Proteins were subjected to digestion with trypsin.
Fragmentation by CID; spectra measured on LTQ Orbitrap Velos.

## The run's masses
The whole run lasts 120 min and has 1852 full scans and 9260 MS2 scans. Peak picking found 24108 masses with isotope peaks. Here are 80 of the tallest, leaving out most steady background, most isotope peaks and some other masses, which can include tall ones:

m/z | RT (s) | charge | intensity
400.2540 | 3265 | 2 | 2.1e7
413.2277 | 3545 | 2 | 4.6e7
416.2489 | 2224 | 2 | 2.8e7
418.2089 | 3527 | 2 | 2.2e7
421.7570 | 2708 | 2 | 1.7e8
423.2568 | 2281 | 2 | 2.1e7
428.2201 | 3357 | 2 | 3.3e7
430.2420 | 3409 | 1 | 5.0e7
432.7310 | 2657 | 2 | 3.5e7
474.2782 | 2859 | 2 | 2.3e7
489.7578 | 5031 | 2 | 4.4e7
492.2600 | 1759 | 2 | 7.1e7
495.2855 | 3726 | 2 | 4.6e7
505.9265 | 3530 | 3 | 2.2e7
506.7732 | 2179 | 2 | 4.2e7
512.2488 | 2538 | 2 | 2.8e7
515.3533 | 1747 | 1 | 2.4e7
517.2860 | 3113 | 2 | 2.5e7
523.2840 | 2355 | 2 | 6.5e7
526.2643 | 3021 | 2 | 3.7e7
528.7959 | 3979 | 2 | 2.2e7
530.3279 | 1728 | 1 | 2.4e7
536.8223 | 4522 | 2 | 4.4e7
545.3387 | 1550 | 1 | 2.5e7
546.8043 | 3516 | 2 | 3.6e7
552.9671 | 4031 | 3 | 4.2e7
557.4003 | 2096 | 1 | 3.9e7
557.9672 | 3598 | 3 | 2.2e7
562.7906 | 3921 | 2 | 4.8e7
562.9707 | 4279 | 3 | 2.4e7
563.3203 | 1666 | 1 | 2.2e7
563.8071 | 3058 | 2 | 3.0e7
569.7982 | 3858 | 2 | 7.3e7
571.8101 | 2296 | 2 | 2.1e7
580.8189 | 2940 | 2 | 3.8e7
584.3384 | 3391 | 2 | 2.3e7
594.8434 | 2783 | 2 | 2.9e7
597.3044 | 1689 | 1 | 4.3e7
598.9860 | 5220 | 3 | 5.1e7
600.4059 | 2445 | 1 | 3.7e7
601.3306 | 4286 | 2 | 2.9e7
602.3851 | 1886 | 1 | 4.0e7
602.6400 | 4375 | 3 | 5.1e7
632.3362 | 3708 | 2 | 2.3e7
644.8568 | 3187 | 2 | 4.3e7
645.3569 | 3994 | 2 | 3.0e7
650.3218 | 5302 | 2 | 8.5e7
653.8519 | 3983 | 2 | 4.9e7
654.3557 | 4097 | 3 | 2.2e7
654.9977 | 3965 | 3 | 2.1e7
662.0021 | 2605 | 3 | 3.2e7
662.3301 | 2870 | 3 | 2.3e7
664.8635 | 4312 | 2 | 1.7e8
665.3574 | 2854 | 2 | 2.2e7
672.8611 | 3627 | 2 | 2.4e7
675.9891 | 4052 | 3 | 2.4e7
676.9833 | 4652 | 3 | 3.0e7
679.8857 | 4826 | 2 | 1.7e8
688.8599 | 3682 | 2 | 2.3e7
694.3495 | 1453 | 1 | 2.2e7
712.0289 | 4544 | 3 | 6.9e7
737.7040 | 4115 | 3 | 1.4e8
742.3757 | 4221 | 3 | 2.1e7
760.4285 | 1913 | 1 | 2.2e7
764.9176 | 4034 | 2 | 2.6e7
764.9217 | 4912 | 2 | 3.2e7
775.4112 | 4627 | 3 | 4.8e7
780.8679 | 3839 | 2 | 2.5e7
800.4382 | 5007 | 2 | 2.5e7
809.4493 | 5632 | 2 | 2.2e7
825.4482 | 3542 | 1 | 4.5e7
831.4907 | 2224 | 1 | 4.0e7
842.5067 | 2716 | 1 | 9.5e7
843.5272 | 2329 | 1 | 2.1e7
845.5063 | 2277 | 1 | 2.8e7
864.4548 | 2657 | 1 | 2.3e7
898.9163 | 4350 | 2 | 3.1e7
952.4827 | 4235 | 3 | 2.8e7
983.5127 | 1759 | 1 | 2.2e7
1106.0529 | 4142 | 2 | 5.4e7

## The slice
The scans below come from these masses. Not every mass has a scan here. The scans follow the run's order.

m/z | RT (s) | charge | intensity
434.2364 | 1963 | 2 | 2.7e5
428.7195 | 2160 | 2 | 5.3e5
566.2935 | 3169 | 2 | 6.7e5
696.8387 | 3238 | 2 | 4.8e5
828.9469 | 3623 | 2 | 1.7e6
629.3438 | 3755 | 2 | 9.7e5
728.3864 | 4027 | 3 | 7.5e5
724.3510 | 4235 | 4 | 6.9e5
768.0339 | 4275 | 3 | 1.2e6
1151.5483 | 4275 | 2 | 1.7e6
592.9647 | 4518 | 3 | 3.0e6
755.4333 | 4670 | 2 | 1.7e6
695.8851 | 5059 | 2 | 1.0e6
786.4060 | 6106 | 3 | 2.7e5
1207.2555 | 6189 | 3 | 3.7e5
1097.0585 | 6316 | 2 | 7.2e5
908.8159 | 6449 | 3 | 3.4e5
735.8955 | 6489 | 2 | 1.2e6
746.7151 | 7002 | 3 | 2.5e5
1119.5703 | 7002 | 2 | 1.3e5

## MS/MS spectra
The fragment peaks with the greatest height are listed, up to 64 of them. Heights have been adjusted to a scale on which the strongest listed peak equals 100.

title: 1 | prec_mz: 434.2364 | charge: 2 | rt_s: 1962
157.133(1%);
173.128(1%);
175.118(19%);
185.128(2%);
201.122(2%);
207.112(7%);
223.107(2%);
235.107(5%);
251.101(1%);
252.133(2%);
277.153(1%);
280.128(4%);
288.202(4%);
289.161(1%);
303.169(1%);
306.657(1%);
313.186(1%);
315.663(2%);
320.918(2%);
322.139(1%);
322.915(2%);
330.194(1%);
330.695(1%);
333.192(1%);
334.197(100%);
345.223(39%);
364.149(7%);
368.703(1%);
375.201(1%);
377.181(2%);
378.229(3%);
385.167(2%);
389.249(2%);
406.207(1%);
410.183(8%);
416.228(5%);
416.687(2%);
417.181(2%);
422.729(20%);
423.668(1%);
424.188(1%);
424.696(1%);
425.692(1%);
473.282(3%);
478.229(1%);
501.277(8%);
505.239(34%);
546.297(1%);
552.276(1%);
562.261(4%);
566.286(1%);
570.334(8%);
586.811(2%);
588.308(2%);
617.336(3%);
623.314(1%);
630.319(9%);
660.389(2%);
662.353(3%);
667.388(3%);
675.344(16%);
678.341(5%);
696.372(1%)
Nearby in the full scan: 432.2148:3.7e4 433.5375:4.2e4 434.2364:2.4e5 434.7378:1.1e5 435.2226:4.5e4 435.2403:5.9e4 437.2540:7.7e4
Sequence: EAPPGAGIR
Posterior probability: 85%
Could also be: other (prob. 15%)
Annotation: 175.12 y(1)+ | 252.13 internal PPG | 280.13 b(3)-H2O+ | 288.20 y(2)+ | 334.20 y(7)++ | 345.22 y(3)+ | 377.18 b(4)-H2O+ | 473.28 y(5)+ | 505.24 b(6)-H2O+ | 562.26 b(7)-H2O+ | 570.33 y(6)+ | 667.39 y(7)+ | 675.34 b(8)-H2O+

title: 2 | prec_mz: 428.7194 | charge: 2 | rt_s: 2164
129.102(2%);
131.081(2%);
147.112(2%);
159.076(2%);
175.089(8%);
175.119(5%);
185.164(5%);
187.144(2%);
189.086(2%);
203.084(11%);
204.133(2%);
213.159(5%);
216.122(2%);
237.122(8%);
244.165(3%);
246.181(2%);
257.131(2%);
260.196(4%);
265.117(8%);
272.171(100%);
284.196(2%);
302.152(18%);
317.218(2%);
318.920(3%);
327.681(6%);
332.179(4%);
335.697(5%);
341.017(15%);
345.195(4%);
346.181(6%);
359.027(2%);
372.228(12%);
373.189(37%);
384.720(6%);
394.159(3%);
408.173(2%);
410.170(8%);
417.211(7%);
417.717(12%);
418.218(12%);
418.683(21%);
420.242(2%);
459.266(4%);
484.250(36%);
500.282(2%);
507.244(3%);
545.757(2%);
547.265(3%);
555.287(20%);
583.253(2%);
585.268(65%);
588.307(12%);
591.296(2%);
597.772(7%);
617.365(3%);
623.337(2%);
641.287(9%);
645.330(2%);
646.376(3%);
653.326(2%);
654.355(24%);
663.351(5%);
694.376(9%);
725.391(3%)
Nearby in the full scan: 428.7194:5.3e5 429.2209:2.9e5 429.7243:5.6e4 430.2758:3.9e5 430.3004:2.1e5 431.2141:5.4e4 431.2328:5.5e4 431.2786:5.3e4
Sequence: MAVAPDPR
Posterior probability: 99%
Annotation: 175.09 a(2)+ | 175.12 y(1)+ | 203.08 b(2)+ | 272.17 y(2)+ | 302.15 b(3)+ | 327.68 y(6)++ | 345.20 a(4)+ | 373.19 b(4)+ | 484.25 y(4)+ | 555.29 y(5)+ | 585.27 b(6)+ | 654.36 y(6)+ | 725.39 y(7)+

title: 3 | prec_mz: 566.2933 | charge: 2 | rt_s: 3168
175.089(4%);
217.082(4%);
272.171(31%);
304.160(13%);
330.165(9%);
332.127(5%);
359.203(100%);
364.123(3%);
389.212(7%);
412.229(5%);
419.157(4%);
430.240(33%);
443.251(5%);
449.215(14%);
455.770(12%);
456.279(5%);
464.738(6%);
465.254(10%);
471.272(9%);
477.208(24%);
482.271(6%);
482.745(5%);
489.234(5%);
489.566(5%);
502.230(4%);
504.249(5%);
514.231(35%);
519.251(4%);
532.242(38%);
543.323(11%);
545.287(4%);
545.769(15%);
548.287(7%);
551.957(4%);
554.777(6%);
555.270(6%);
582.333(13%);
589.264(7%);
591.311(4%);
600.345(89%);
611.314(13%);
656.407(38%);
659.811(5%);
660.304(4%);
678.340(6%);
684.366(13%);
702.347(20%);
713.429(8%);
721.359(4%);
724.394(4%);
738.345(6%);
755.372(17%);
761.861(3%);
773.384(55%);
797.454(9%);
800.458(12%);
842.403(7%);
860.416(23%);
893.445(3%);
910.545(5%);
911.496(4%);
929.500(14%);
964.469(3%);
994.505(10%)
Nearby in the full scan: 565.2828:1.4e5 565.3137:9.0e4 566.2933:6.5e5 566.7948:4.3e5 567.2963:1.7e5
Sequence: AMESIGLASPR
Posterior probability: 99%
Annotation: 175.09 a(2)+ | 217.08 internal ES | 272.17 y(2)+ | 330.17 internal ESI | 332.13 b(3)+ | 359.20 y(3)+ | 412.23 y(4)-H2O+ | 419.16 b(4)+ | 430.24 y(4)+ | 465.25 y(9)++ | 504.25 a(5)+ | 514.23 b(5)-H2O+ | 532.24 b(5)+ | 543.32 y(5)+ | 582.33 y(6)-H2O+ | 589.26 b(6)+ | 600.35 y(6)+ | 702.35 b(7)+ | 713.43 y(7)+ | 755.37 b(8)-H2O+ | 773.38 b(8)+ | 800.46 y(8)+ | 842.40 b(9)-H2O+ | 860.42 b(9)+ | 911.50 y(9)-H2O+ | 929.50 y(9)+

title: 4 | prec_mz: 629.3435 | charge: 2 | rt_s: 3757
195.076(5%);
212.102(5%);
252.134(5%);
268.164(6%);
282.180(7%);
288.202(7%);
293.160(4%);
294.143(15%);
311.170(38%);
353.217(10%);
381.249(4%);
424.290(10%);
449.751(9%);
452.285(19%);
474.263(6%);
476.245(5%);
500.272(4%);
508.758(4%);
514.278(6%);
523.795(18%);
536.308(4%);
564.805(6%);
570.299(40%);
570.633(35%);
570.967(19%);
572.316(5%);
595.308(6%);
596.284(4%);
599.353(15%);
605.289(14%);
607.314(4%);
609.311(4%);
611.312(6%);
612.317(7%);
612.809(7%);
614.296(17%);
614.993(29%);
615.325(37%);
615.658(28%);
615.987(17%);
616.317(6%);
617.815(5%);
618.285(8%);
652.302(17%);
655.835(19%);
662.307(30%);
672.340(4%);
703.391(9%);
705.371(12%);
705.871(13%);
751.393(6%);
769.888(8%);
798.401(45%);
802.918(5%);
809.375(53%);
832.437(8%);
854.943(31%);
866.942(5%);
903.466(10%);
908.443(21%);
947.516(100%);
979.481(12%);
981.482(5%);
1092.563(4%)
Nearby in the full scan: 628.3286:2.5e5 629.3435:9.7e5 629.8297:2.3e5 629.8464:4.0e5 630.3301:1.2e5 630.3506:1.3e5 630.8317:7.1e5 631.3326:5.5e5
Sequence: NPVPVSLEFQK
Posterior probability: 65%
Could also be: other (prob. 35%)
Annotation: 195.08 b(2)-NH3+ | 212.10 b(2)+ | 293.16 b(3)-H2O+ | 294.14 b(3)-NH3+ | 311.17 b(3)+ | 474.26 y(8)++ | 523.80 y(9)++ | 572.32 y(10)++ | 751.39 y(6)+ | 947.52 y(8)+

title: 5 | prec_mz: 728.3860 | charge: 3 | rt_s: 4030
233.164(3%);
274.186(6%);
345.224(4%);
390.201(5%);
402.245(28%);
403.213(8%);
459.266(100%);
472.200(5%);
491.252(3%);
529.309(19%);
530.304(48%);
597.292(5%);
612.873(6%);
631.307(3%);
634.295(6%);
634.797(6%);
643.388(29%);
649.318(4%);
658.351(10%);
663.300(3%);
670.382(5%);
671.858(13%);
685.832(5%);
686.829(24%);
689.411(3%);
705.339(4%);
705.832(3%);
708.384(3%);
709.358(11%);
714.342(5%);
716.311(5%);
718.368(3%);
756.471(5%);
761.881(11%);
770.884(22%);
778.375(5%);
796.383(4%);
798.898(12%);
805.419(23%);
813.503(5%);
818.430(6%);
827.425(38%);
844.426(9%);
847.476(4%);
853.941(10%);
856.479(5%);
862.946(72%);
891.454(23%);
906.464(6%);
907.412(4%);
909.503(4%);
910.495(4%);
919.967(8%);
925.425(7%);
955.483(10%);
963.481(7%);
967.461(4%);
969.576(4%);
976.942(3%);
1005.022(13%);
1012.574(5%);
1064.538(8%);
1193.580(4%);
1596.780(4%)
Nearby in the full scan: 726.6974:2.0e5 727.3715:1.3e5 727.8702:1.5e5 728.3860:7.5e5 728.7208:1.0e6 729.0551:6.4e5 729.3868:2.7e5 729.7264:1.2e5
Sequence: GAEDVMIKPAAEGTGLIAGGAVR
Posterior probability: 99%
Annotation: 274.19 y(2)+ | 345.22 y(3)+ | 402.25 y(4)+ | 459.27 y(5)+ | 472.20 b(5)+ | 530.30 y(6)+ | 643.39 y(7)+ | 685.83 b(14)++ | 705.34 b(15)-H2O++ | 705.83 b(15)-NH3++ | 714.34 b(15)++ | 756.47 y(8)+ | 761.88 b(16)-H2O++ | 770.88 b(16)++ | 818.43 b(17)-H2O++ | 827.43 b(17)++ | 844.43 b(8)+ | 847.48 y(18)-H2O++ | 853.94 b(18)-H2O++ | 856.48 y(18)++ | 862.95 b(18)++ | 891.45 b(19)++ | 919.97 b(20)++ | 955.48 b(21)++ | 1005.02 b(22)++

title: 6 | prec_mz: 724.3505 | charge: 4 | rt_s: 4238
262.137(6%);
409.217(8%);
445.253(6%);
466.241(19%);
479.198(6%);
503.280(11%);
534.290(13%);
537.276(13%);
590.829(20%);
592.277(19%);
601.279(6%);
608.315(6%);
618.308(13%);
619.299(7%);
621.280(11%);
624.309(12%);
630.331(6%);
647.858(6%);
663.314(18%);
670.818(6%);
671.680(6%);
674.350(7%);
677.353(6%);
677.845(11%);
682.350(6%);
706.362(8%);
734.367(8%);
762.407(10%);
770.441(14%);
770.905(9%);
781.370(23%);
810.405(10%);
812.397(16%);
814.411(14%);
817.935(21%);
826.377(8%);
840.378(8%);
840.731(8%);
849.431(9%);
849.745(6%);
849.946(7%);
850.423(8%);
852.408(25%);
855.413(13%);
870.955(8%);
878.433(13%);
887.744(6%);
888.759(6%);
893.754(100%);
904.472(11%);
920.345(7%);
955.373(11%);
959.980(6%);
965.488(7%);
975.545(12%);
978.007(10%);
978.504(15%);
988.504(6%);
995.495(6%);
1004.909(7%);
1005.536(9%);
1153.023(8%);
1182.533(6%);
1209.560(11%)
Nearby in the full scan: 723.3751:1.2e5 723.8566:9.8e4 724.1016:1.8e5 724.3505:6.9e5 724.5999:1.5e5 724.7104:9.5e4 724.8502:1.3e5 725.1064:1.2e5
Sequence: no confident match

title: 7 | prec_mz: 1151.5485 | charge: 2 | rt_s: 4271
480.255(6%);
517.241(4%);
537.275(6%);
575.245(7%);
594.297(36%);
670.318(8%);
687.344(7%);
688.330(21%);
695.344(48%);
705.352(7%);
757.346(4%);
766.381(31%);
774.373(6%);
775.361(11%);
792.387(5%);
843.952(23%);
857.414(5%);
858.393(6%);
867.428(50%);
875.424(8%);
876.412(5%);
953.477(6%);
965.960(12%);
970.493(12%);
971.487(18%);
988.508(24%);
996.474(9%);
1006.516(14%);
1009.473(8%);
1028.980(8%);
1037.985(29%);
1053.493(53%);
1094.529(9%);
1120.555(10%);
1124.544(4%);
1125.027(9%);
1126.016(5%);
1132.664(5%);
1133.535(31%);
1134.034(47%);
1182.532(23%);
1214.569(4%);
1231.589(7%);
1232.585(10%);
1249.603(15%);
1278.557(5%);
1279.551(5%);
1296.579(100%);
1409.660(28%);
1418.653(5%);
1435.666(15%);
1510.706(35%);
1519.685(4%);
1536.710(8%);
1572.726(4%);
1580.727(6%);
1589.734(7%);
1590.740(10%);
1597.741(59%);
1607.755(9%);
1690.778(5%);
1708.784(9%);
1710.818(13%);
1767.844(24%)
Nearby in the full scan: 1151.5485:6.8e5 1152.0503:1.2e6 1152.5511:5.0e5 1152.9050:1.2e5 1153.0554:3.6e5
Sequence: NLGSYGLSTINEGETATGGGFTR
Posterior probability: 99%
Annotation: 480.26 y(4)+ | 517.24 b(5)-H2O+ | 537.28 y(5)+ | 575.25 b(6)-NH3+ | 594.30 y(6)+ | 687.34 b(7)-H2O+ | 688.33 b(7)-NH3+ | 695.34 y(7)+ | 705.35 b(7)+ | 766.38 y(8)+ | 774.37 b(8)-H2O+ | 775.36 b(8)-NH3+ | 792.39 b(8)+ | 867.43 y(9)+ | 875.42 b(9)-H2O+ | 876.41 b(9)-NH3+ | 965.96 y(19)++ | 988.51 b(10)-H2O+ | 996.47 y(10)+ | 1006.52 b(10)+ | 1009.47 y(20)++ | 1028.98 y(21)-H2O++ | 1037.99 y(21)++ | 1053.49 y(11)+ | 1094.53 y(22)++ | 1120.56 b(11)+ | 1182.53 y(12)+ | 1231.59 b(12)-H2O+ | 1232.59 b(12)-NH3+ | 1249.60 b(12)+ | 1278.56 y(13)-H2O+ | 1279.55 y(13)-NH3+ | 1296.58 y(13)+ | 1409.66 y(14)+ | 1435.67 b(14)+ | 1510.71 y(15)+ | 1519.69 b(15)-NH3+ | 1536.71 b(15)+ | 1589.73 b(16)-H2O+ | 1590.74 b(16)-H2O+ isotope | 1597.74 y(16)+ | 1607.76 b(16)+ | 1690.78 b(17)-H2O+ | 1708.78 b(17)+ | 1710.82 y(17)+ | 1767.84 y(18)+

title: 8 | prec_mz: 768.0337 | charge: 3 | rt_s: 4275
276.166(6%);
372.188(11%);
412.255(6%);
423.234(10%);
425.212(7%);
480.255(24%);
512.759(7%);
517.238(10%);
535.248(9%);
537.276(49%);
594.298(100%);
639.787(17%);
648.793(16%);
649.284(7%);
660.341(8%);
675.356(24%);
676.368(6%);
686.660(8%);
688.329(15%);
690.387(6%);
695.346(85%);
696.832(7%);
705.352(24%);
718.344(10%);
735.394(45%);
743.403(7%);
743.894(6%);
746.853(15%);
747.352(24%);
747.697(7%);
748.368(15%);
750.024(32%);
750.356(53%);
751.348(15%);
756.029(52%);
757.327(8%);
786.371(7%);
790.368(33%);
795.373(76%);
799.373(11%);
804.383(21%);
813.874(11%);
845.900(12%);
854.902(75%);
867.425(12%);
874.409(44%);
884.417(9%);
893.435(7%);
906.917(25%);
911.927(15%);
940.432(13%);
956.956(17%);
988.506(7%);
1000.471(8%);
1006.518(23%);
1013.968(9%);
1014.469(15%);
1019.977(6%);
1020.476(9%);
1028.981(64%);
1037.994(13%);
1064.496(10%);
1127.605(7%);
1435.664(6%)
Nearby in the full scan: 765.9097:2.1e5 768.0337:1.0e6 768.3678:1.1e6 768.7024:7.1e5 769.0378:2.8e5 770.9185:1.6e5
Same neutral mass as scan 7, in a different charge state and at about the same time. Recurring here: that scan's b(10)+, b(14)+, y(4)+, y(5)+, y(6)+, y(7)+, y(9)+ and y(21)++.
Sequence: NLGSYGLSTINEGETATGGGFTR
Posterior probability: 99%
Annotation: 276.17 y(2)+ | 372.19 b(4)+ | 423.23 y(3)+ | 425.21 y(9)-H2O++ | 480.26 y(4)+ | 517.24 b(5)-H2O+ | 535.25 b(5)+ | 537.28 y(5)+ | 594.30 y(6)+ | 639.79 y(13)-H2O++ | 648.79 y(13)++ | 688.33 b(7)-NH3+ | 695.35 y(7)+ | 705.35 b(7)+ | 746.85 y(15)-H2O++ | 747.35 y(15)-NH3++ | 748.37 y(8)-H2O+ | 790.37 y(16)-H2O++ | 799.37 y(16)++ | 867.43 y(9)+ | 893.44 b(9)+ | 956.96 y(19)-H2O++ | 988.51 b(10)-H2O+ | 1000.47 y(20)-H2O++ | 1006.52 b(10)+ | 1028.98 y(21)-H2O++ | 1037.99 y(21)++ | 1435.66 b(14)+

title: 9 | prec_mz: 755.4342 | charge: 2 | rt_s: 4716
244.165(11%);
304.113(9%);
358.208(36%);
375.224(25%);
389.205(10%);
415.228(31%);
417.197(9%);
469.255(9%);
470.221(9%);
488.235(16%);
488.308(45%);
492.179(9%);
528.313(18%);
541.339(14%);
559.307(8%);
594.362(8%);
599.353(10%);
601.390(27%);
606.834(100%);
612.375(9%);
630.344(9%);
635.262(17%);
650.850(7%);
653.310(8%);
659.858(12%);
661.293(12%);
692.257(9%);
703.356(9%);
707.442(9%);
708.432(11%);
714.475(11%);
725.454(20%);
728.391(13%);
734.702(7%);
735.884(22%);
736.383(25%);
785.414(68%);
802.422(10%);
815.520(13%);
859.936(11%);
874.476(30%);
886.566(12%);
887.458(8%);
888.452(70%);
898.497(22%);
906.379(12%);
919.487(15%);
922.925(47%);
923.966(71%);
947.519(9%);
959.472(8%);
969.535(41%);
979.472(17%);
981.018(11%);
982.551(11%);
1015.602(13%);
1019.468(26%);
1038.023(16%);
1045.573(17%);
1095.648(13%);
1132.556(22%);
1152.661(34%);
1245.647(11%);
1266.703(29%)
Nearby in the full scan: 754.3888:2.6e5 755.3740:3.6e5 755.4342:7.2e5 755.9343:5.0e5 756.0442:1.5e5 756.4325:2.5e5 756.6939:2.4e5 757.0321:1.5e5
Sequence: ITLNVALGEAIGNPK
Posterior probability: 99%
Annotation: 244.17 y(2)+ | 358.21 y(3)+ | 415.23 y(4)+ | 528.31 y(5)+ | 541.34 b(5)+ | 594.36 b(6)-H2O+ | 599.35 y(6)+ | 612.38 b(6)+ | 707.44 b(7)-H2O+ | 708.43 b(7)-NH3+ | 725.45 b(7)+ | 728.39 y(7)+ | 785.41 y(8)+ | 898.50 y(9)+ | 969.54 y(10)+ | 982.55 b(10)+ | 1095.65 b(11)+ | 1152.66 b(12)+ | 1266.70 b(13)+

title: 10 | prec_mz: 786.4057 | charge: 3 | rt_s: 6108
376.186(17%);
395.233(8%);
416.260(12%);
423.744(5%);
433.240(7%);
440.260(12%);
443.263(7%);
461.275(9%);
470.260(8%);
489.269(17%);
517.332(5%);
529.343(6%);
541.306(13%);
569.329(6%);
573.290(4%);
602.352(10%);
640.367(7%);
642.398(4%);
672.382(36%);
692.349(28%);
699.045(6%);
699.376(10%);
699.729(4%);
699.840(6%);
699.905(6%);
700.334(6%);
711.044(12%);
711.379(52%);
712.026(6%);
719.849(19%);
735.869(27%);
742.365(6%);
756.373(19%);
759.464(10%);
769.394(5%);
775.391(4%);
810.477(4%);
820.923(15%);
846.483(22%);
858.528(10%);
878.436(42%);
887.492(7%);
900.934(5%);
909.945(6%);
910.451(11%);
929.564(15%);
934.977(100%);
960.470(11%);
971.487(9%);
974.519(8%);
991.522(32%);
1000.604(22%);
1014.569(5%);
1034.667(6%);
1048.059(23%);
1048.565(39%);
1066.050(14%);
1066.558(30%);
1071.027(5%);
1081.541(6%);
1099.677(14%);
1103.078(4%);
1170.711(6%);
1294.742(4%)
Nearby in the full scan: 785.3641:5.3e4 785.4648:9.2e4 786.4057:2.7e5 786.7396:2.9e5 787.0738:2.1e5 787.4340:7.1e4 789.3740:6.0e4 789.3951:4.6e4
Sequence: FDLILDAVSGDHDLGPYLGALR
Posterior probability: 99%
Annotation: 376.19 b(3)+ | 395.23 y(7)++ | 416.26 y(4)+ | 423.74 y(8)++ | 461.28 a(4)+ | 489.27 b(4)+ | 529.34 y(5)+ | 602.35 b(5)+ | 692.35 y(13)++ | 699.05 y(20)+++ | 699.38 b(6)-H2O+ | 735.87 y(14)++ | 756.37 b(14)++ | 820.92 y(16)++ | 846.48 y(8)+ | 878.44 y(17)++ | 887.49 b(8)+ | 934.98 y(18)++ | 971.49 b(18)++ | 974.52 b(9)+ | 991.52 y(19)++ | 1048.06 y(20)++ | 1048.57 y(20)++ isotope

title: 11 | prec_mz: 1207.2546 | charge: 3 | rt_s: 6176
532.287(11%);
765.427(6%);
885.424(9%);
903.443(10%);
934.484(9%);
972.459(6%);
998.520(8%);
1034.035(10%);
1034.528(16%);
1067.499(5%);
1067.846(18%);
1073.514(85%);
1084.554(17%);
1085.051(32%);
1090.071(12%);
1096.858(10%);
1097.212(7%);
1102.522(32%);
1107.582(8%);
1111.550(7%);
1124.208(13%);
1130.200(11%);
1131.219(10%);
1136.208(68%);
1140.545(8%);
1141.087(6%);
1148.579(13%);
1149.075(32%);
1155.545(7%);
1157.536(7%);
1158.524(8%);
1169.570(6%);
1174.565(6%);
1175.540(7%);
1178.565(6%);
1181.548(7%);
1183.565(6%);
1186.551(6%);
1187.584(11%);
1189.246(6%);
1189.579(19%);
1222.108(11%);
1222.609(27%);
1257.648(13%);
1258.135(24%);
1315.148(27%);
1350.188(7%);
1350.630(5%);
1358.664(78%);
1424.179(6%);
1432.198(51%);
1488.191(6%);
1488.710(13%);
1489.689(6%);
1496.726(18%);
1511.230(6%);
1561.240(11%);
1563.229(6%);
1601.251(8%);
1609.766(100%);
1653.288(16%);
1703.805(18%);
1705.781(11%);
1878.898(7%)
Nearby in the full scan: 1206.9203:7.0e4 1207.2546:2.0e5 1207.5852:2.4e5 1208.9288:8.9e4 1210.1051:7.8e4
Sequence: IVTSPEEFSNAFQ(+0.98)TAQTEALQAFGNKEVYIER via the M+1 peak
Posterior probability: 70%
Could also be: IVTSPEEFSNAFQTAQ(+0.98)TEALQAFGNKEVYIER via the M+1 peak (prob. 15%); other (prob. 15%)
Annotation, taking the likeliest candidate: 885.42 b(8)-H2O+ | 903.44 b(8)+ | 934.48 y(16)++ | 972.46 b(9)-H2O+ | 998.52 y(17)++ | 1034.04 y(18)++ | 1034.53 y(18)++ isotope | 1084.55 y(19)++ | 1085.05 y(19)++ isotope | 1102.52 y(29)+++ | 1107.58 y(9)+ | 1136.21 y(30)+++ | 1149.08 y(20)++ | 1157.54 b(11)-H2O+ | 1158.52 b(11)-NH3+ | 1222.61 y(21)++ | 1258.14 y(22)++ | 1315.15 y(23)++ | 1358.66 y(24)++ | 1432.20 y(25)++ | 1488.19 y(26)-NH3++ | 1496.73 y(26)++ | 1511.23 b(28)-H2O++ | 1561.24 y(27)++ | 1601.25 y(28)-NH3++ | 1609.77 y(28)++ | 1653.29 y(29)++ | 1703.81 y(30)++

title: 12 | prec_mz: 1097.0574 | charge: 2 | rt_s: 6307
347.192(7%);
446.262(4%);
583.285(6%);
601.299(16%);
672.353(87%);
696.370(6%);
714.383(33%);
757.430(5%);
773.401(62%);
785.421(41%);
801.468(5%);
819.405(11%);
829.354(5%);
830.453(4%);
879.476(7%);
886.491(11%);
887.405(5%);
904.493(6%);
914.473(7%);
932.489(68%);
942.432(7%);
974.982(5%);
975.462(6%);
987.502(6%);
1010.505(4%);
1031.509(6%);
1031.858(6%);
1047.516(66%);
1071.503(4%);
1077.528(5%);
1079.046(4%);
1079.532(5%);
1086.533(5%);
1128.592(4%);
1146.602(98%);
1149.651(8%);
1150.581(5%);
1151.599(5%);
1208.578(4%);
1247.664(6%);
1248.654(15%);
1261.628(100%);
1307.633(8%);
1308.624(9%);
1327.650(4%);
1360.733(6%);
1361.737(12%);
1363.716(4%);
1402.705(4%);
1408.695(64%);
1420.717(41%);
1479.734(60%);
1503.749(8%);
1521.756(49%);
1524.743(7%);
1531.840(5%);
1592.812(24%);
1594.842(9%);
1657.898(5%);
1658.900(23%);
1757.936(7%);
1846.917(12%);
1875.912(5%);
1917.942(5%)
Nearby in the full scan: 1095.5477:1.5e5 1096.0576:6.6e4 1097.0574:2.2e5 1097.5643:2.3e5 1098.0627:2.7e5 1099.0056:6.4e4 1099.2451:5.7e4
Sequence: GIAMN(+0.98)IIAFDPYLTPEVAEK
Posterior probability: 95%
Annotation: 347.19 y(3)+ | 446.26 y(4)+ | 583.29 b(6)-H2O+ | 601.30 b(6)+ | 672.35 y(6)+ | 696.37 b(7)-H2O+ | 714.38 b(7)+ | 757.43 a(8)+ | 773.40 y(7)+ | 785.42 b(8)+ | 886.49 y(8)+ | 904.49 a(9)+ | 914.47 b(9)-H2O+ | 932.49 b(9)+ | 1047.52 b(10)+ | 1128.59 y(10)-H2O+ | 1146.60 y(10)+ | 1261.63 y(11)+ | 1307.63 b(12)+ | 1402.71 b(13)-H2O+ | 1408.70 y(12)+ | 1420.72 b(13)+ | 1479.73 y(13)+ | 1503.75 b(14)-H2O+ | 1521.76 b(14)+ | 1592.81 y(14)+ | 1846.92 b(17)+

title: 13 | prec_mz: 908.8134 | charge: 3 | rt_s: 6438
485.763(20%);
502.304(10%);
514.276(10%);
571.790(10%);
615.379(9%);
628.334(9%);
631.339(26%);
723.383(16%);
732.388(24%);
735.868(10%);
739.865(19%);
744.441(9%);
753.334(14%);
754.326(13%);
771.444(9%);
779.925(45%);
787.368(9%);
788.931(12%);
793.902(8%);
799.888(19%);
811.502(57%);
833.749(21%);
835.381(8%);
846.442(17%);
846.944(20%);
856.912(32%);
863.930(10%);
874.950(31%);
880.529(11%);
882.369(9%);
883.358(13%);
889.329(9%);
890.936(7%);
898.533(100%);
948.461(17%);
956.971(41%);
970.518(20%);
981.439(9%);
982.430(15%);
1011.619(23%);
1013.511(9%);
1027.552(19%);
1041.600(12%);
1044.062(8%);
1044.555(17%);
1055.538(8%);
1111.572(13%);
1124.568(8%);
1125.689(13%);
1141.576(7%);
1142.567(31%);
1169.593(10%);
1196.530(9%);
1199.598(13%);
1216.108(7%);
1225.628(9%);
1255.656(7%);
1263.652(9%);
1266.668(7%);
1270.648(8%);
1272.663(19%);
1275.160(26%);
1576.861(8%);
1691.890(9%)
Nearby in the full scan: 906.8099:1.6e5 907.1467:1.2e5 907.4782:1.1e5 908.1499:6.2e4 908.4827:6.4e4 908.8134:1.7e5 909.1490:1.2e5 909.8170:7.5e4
Sequence: ASDQELQKLWAEAQNISPVLDIVR via the M+1 peak
Posterior probability: 99%
Annotation: 502.30 y(4)+ | 615.38 y(5)+ | 735.87 b(13)++ | 754.33 b(7)-H2O+ | 799.89 b(14)++ | 811.50 y(7)+ | 846.94 y(15)-H2O++ | 856.91 b(15)++ | 880.53 y(8)-H2O+ | 898.53 y(8)+ | 948.46 b(17)-NH3++ | 956.97 b(17)++ | 1011.62 y(9)+ | 1013.51 b(9)+ | 1111.57 b(20)++ | 1199.60 b(10)+ | 1225.63 b(22)++ | 1270.65 b(11)+ | 1275.16 b(23)++

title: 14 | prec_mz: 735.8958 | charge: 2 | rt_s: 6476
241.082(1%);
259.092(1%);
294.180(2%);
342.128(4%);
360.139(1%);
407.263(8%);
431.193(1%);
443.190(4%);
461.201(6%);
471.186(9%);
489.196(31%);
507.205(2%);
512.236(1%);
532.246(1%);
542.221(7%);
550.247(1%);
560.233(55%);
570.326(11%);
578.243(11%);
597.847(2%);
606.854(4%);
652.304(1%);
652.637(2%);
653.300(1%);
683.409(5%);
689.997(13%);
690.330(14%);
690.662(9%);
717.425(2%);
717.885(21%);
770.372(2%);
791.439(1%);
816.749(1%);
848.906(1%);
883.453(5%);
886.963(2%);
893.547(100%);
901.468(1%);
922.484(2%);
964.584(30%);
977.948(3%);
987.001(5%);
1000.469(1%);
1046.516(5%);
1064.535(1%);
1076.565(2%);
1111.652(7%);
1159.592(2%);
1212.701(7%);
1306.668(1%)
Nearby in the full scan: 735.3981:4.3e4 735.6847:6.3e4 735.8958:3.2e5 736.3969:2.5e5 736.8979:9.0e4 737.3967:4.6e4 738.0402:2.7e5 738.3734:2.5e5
Sequence: EETFAPILYLFK
Posterior probability: 99%
Annotation: 241.08 b(2)-H2O+ | 259.09 b(2)+ | 294.18 y(2)+ | 342.13 b(3)-H2O+ | 360.14 b(3)+ | 407.26 y(3)+ | 489.20 b(4)-H2O+ | 507.21 b(4)+ | 550.25 a(5)+ | 560.23 b(5)-H2O+ | 570.33 y(4)+ | 578.24 b(5)+ | 597.85 y(10)-H2O++ | 606.85 y(10)++ | 683.41 y(5)+ | 770.37 b(7)-H2O+ | 883.45 b(8)-H2O+ | 893.55 y(7)+ | 901.47 b(8)+ | 964.58 y(8)+ | 1046.52 b(9)-H2O+ | 1064.54 b(9)+ | 1111.65 y(9)+ | 1159.59 b(10)-H2O+ | 1212.70 y(10)+ | 1306.67 b(11)-H2O+

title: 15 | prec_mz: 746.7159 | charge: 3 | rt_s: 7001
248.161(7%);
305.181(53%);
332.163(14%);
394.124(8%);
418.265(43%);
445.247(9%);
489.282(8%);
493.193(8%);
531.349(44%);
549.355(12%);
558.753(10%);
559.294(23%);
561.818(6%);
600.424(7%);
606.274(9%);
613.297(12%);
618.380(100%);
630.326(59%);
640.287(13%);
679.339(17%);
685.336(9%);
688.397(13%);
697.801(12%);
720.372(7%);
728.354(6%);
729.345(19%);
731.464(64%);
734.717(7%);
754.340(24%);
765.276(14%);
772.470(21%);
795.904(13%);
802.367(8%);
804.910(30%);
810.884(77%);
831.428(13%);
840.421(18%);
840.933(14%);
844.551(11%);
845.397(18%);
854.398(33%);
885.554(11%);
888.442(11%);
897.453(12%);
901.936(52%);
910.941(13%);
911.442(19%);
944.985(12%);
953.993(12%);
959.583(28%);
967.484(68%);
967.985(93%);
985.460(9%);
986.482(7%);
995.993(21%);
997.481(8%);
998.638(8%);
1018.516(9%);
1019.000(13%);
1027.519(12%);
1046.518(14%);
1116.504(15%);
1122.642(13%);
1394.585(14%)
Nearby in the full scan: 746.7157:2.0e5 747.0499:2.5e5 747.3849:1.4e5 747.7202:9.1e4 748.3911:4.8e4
Sequence: AIM(+15.99)LNAPEEMYDIISLIGTK
Posterior probability: 99%
Annotation: 248.16 y(2)+ | 305.18 y(3)+ | 332.16 b(3)+ | 418.27 y(4)+ | 445.25 b(4)+ | 531.35 y(5)+ | 559.29 b(5)+ | 561.82 y(10)++ | 613.30 b(6)-NH3+ | 618.38 y(6)+ | 630.33 b(6)+ | 731.46 y(7)+ | 765.28 internal PEEMYD | 795.90 y(14)-H2O++ | 804.91 y(14)++ | 831.43 y(15)-H2O++ | 840.42 y(15)++ | 844.55 y(8)+ | 888.44 y(16)-H2O++ | 897.45 y(16)++ | 944.99 y(17)-H2O++ | 953.99 y(17)++ | 959.58 y(9)+ | 985.46 b(9)+ | 1018.52 y(18)-H2O++ | 1019.00 y(18)-NH3++ | 1027.52 y(18)++ | 1116.50 b(10)+ | 1122.64 y(10)+ | 1394.59 b(12)+

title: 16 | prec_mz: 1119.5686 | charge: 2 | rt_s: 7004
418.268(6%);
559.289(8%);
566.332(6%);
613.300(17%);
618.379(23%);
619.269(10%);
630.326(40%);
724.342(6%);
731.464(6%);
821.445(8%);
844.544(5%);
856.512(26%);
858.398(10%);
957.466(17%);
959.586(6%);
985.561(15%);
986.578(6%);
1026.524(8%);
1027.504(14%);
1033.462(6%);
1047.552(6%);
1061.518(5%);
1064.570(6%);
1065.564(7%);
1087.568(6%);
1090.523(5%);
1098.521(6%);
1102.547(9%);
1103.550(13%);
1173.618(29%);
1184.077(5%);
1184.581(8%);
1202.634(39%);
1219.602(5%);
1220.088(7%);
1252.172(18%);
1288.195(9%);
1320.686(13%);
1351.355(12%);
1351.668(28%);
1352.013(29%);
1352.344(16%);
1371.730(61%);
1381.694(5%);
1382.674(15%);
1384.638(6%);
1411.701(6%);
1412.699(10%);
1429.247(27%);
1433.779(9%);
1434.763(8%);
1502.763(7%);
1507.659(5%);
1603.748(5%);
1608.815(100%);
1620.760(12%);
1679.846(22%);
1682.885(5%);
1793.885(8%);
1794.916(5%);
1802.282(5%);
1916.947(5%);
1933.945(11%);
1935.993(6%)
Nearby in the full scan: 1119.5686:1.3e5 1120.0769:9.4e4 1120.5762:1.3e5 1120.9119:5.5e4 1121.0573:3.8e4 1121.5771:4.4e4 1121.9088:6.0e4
The same neutral mass as scan 15, at another charge and at about the same time. Shared peaks include scan 15's b(5)+, b(6)+, y(4)+, y(6)+, y(7)+, y(8)+, y(9)+ and y(18)++.
Sequence: AIM(+15.99)LNAPEEMYDIISLIGTK
Posterior probability: 99%
Annotation: 418.27 y(4)+ | 559.29 b(5)+ | 613.30 b(6)-NH3+ | 618.38 y(6)+ | 630.33 b(6)+ | 731.46 y(7)+ | 844.54 y(8)+ | 959.59 y(9)+ | 1027.50 y(18)++ | 1087.57 precursor-CH4SO++ | 1507.66 b(13)+ | 1603.75 b(14)-NH3+ | 1608.82 y(14)+ | 1620.76 b(14)+ | 1679.85 y(15)+ | 1793.89 y(16)+ | 1916.95 b(17)-NH3+ | 1933.95 b(17)+

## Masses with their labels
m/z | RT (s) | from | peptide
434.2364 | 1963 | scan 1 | EAPPGAGIR
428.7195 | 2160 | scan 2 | MAVAPDPR
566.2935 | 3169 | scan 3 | AMESIGLASPR
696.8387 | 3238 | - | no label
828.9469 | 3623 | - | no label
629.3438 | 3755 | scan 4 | NPVPVSLEFQK (uncertain)
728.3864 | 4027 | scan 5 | GAEDVMIKPAAEGTGLIAGGAVR
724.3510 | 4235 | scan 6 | no label
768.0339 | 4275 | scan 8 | NLGSYGLSTINEGETATGGGFTR
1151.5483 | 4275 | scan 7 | NLGSYGLSTINEGETATGGGFTR
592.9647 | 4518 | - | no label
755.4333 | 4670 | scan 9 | ITLNVALGEAIGNPK
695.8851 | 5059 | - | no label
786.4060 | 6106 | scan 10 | FDLILDAVSGDHDLGPYLGALR
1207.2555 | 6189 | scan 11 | IVTSPEEFSNAFQ(+0.98)TAQTEALQAFGNKEVYIER via the M+1 peak (uncertain)
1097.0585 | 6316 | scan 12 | GIAMN(+0.98)IIAFDPYLTPEVAEK
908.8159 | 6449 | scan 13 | ASDQELQKLWAEAQNISPVLDIVR via the M+1 peak
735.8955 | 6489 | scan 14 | EETFAPILYLFK
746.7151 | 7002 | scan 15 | AIM(+15.99)LNAPEEMYDIISLIGTK
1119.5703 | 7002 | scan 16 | AIM(+15.99)LNAPEEMYDIISLIGTK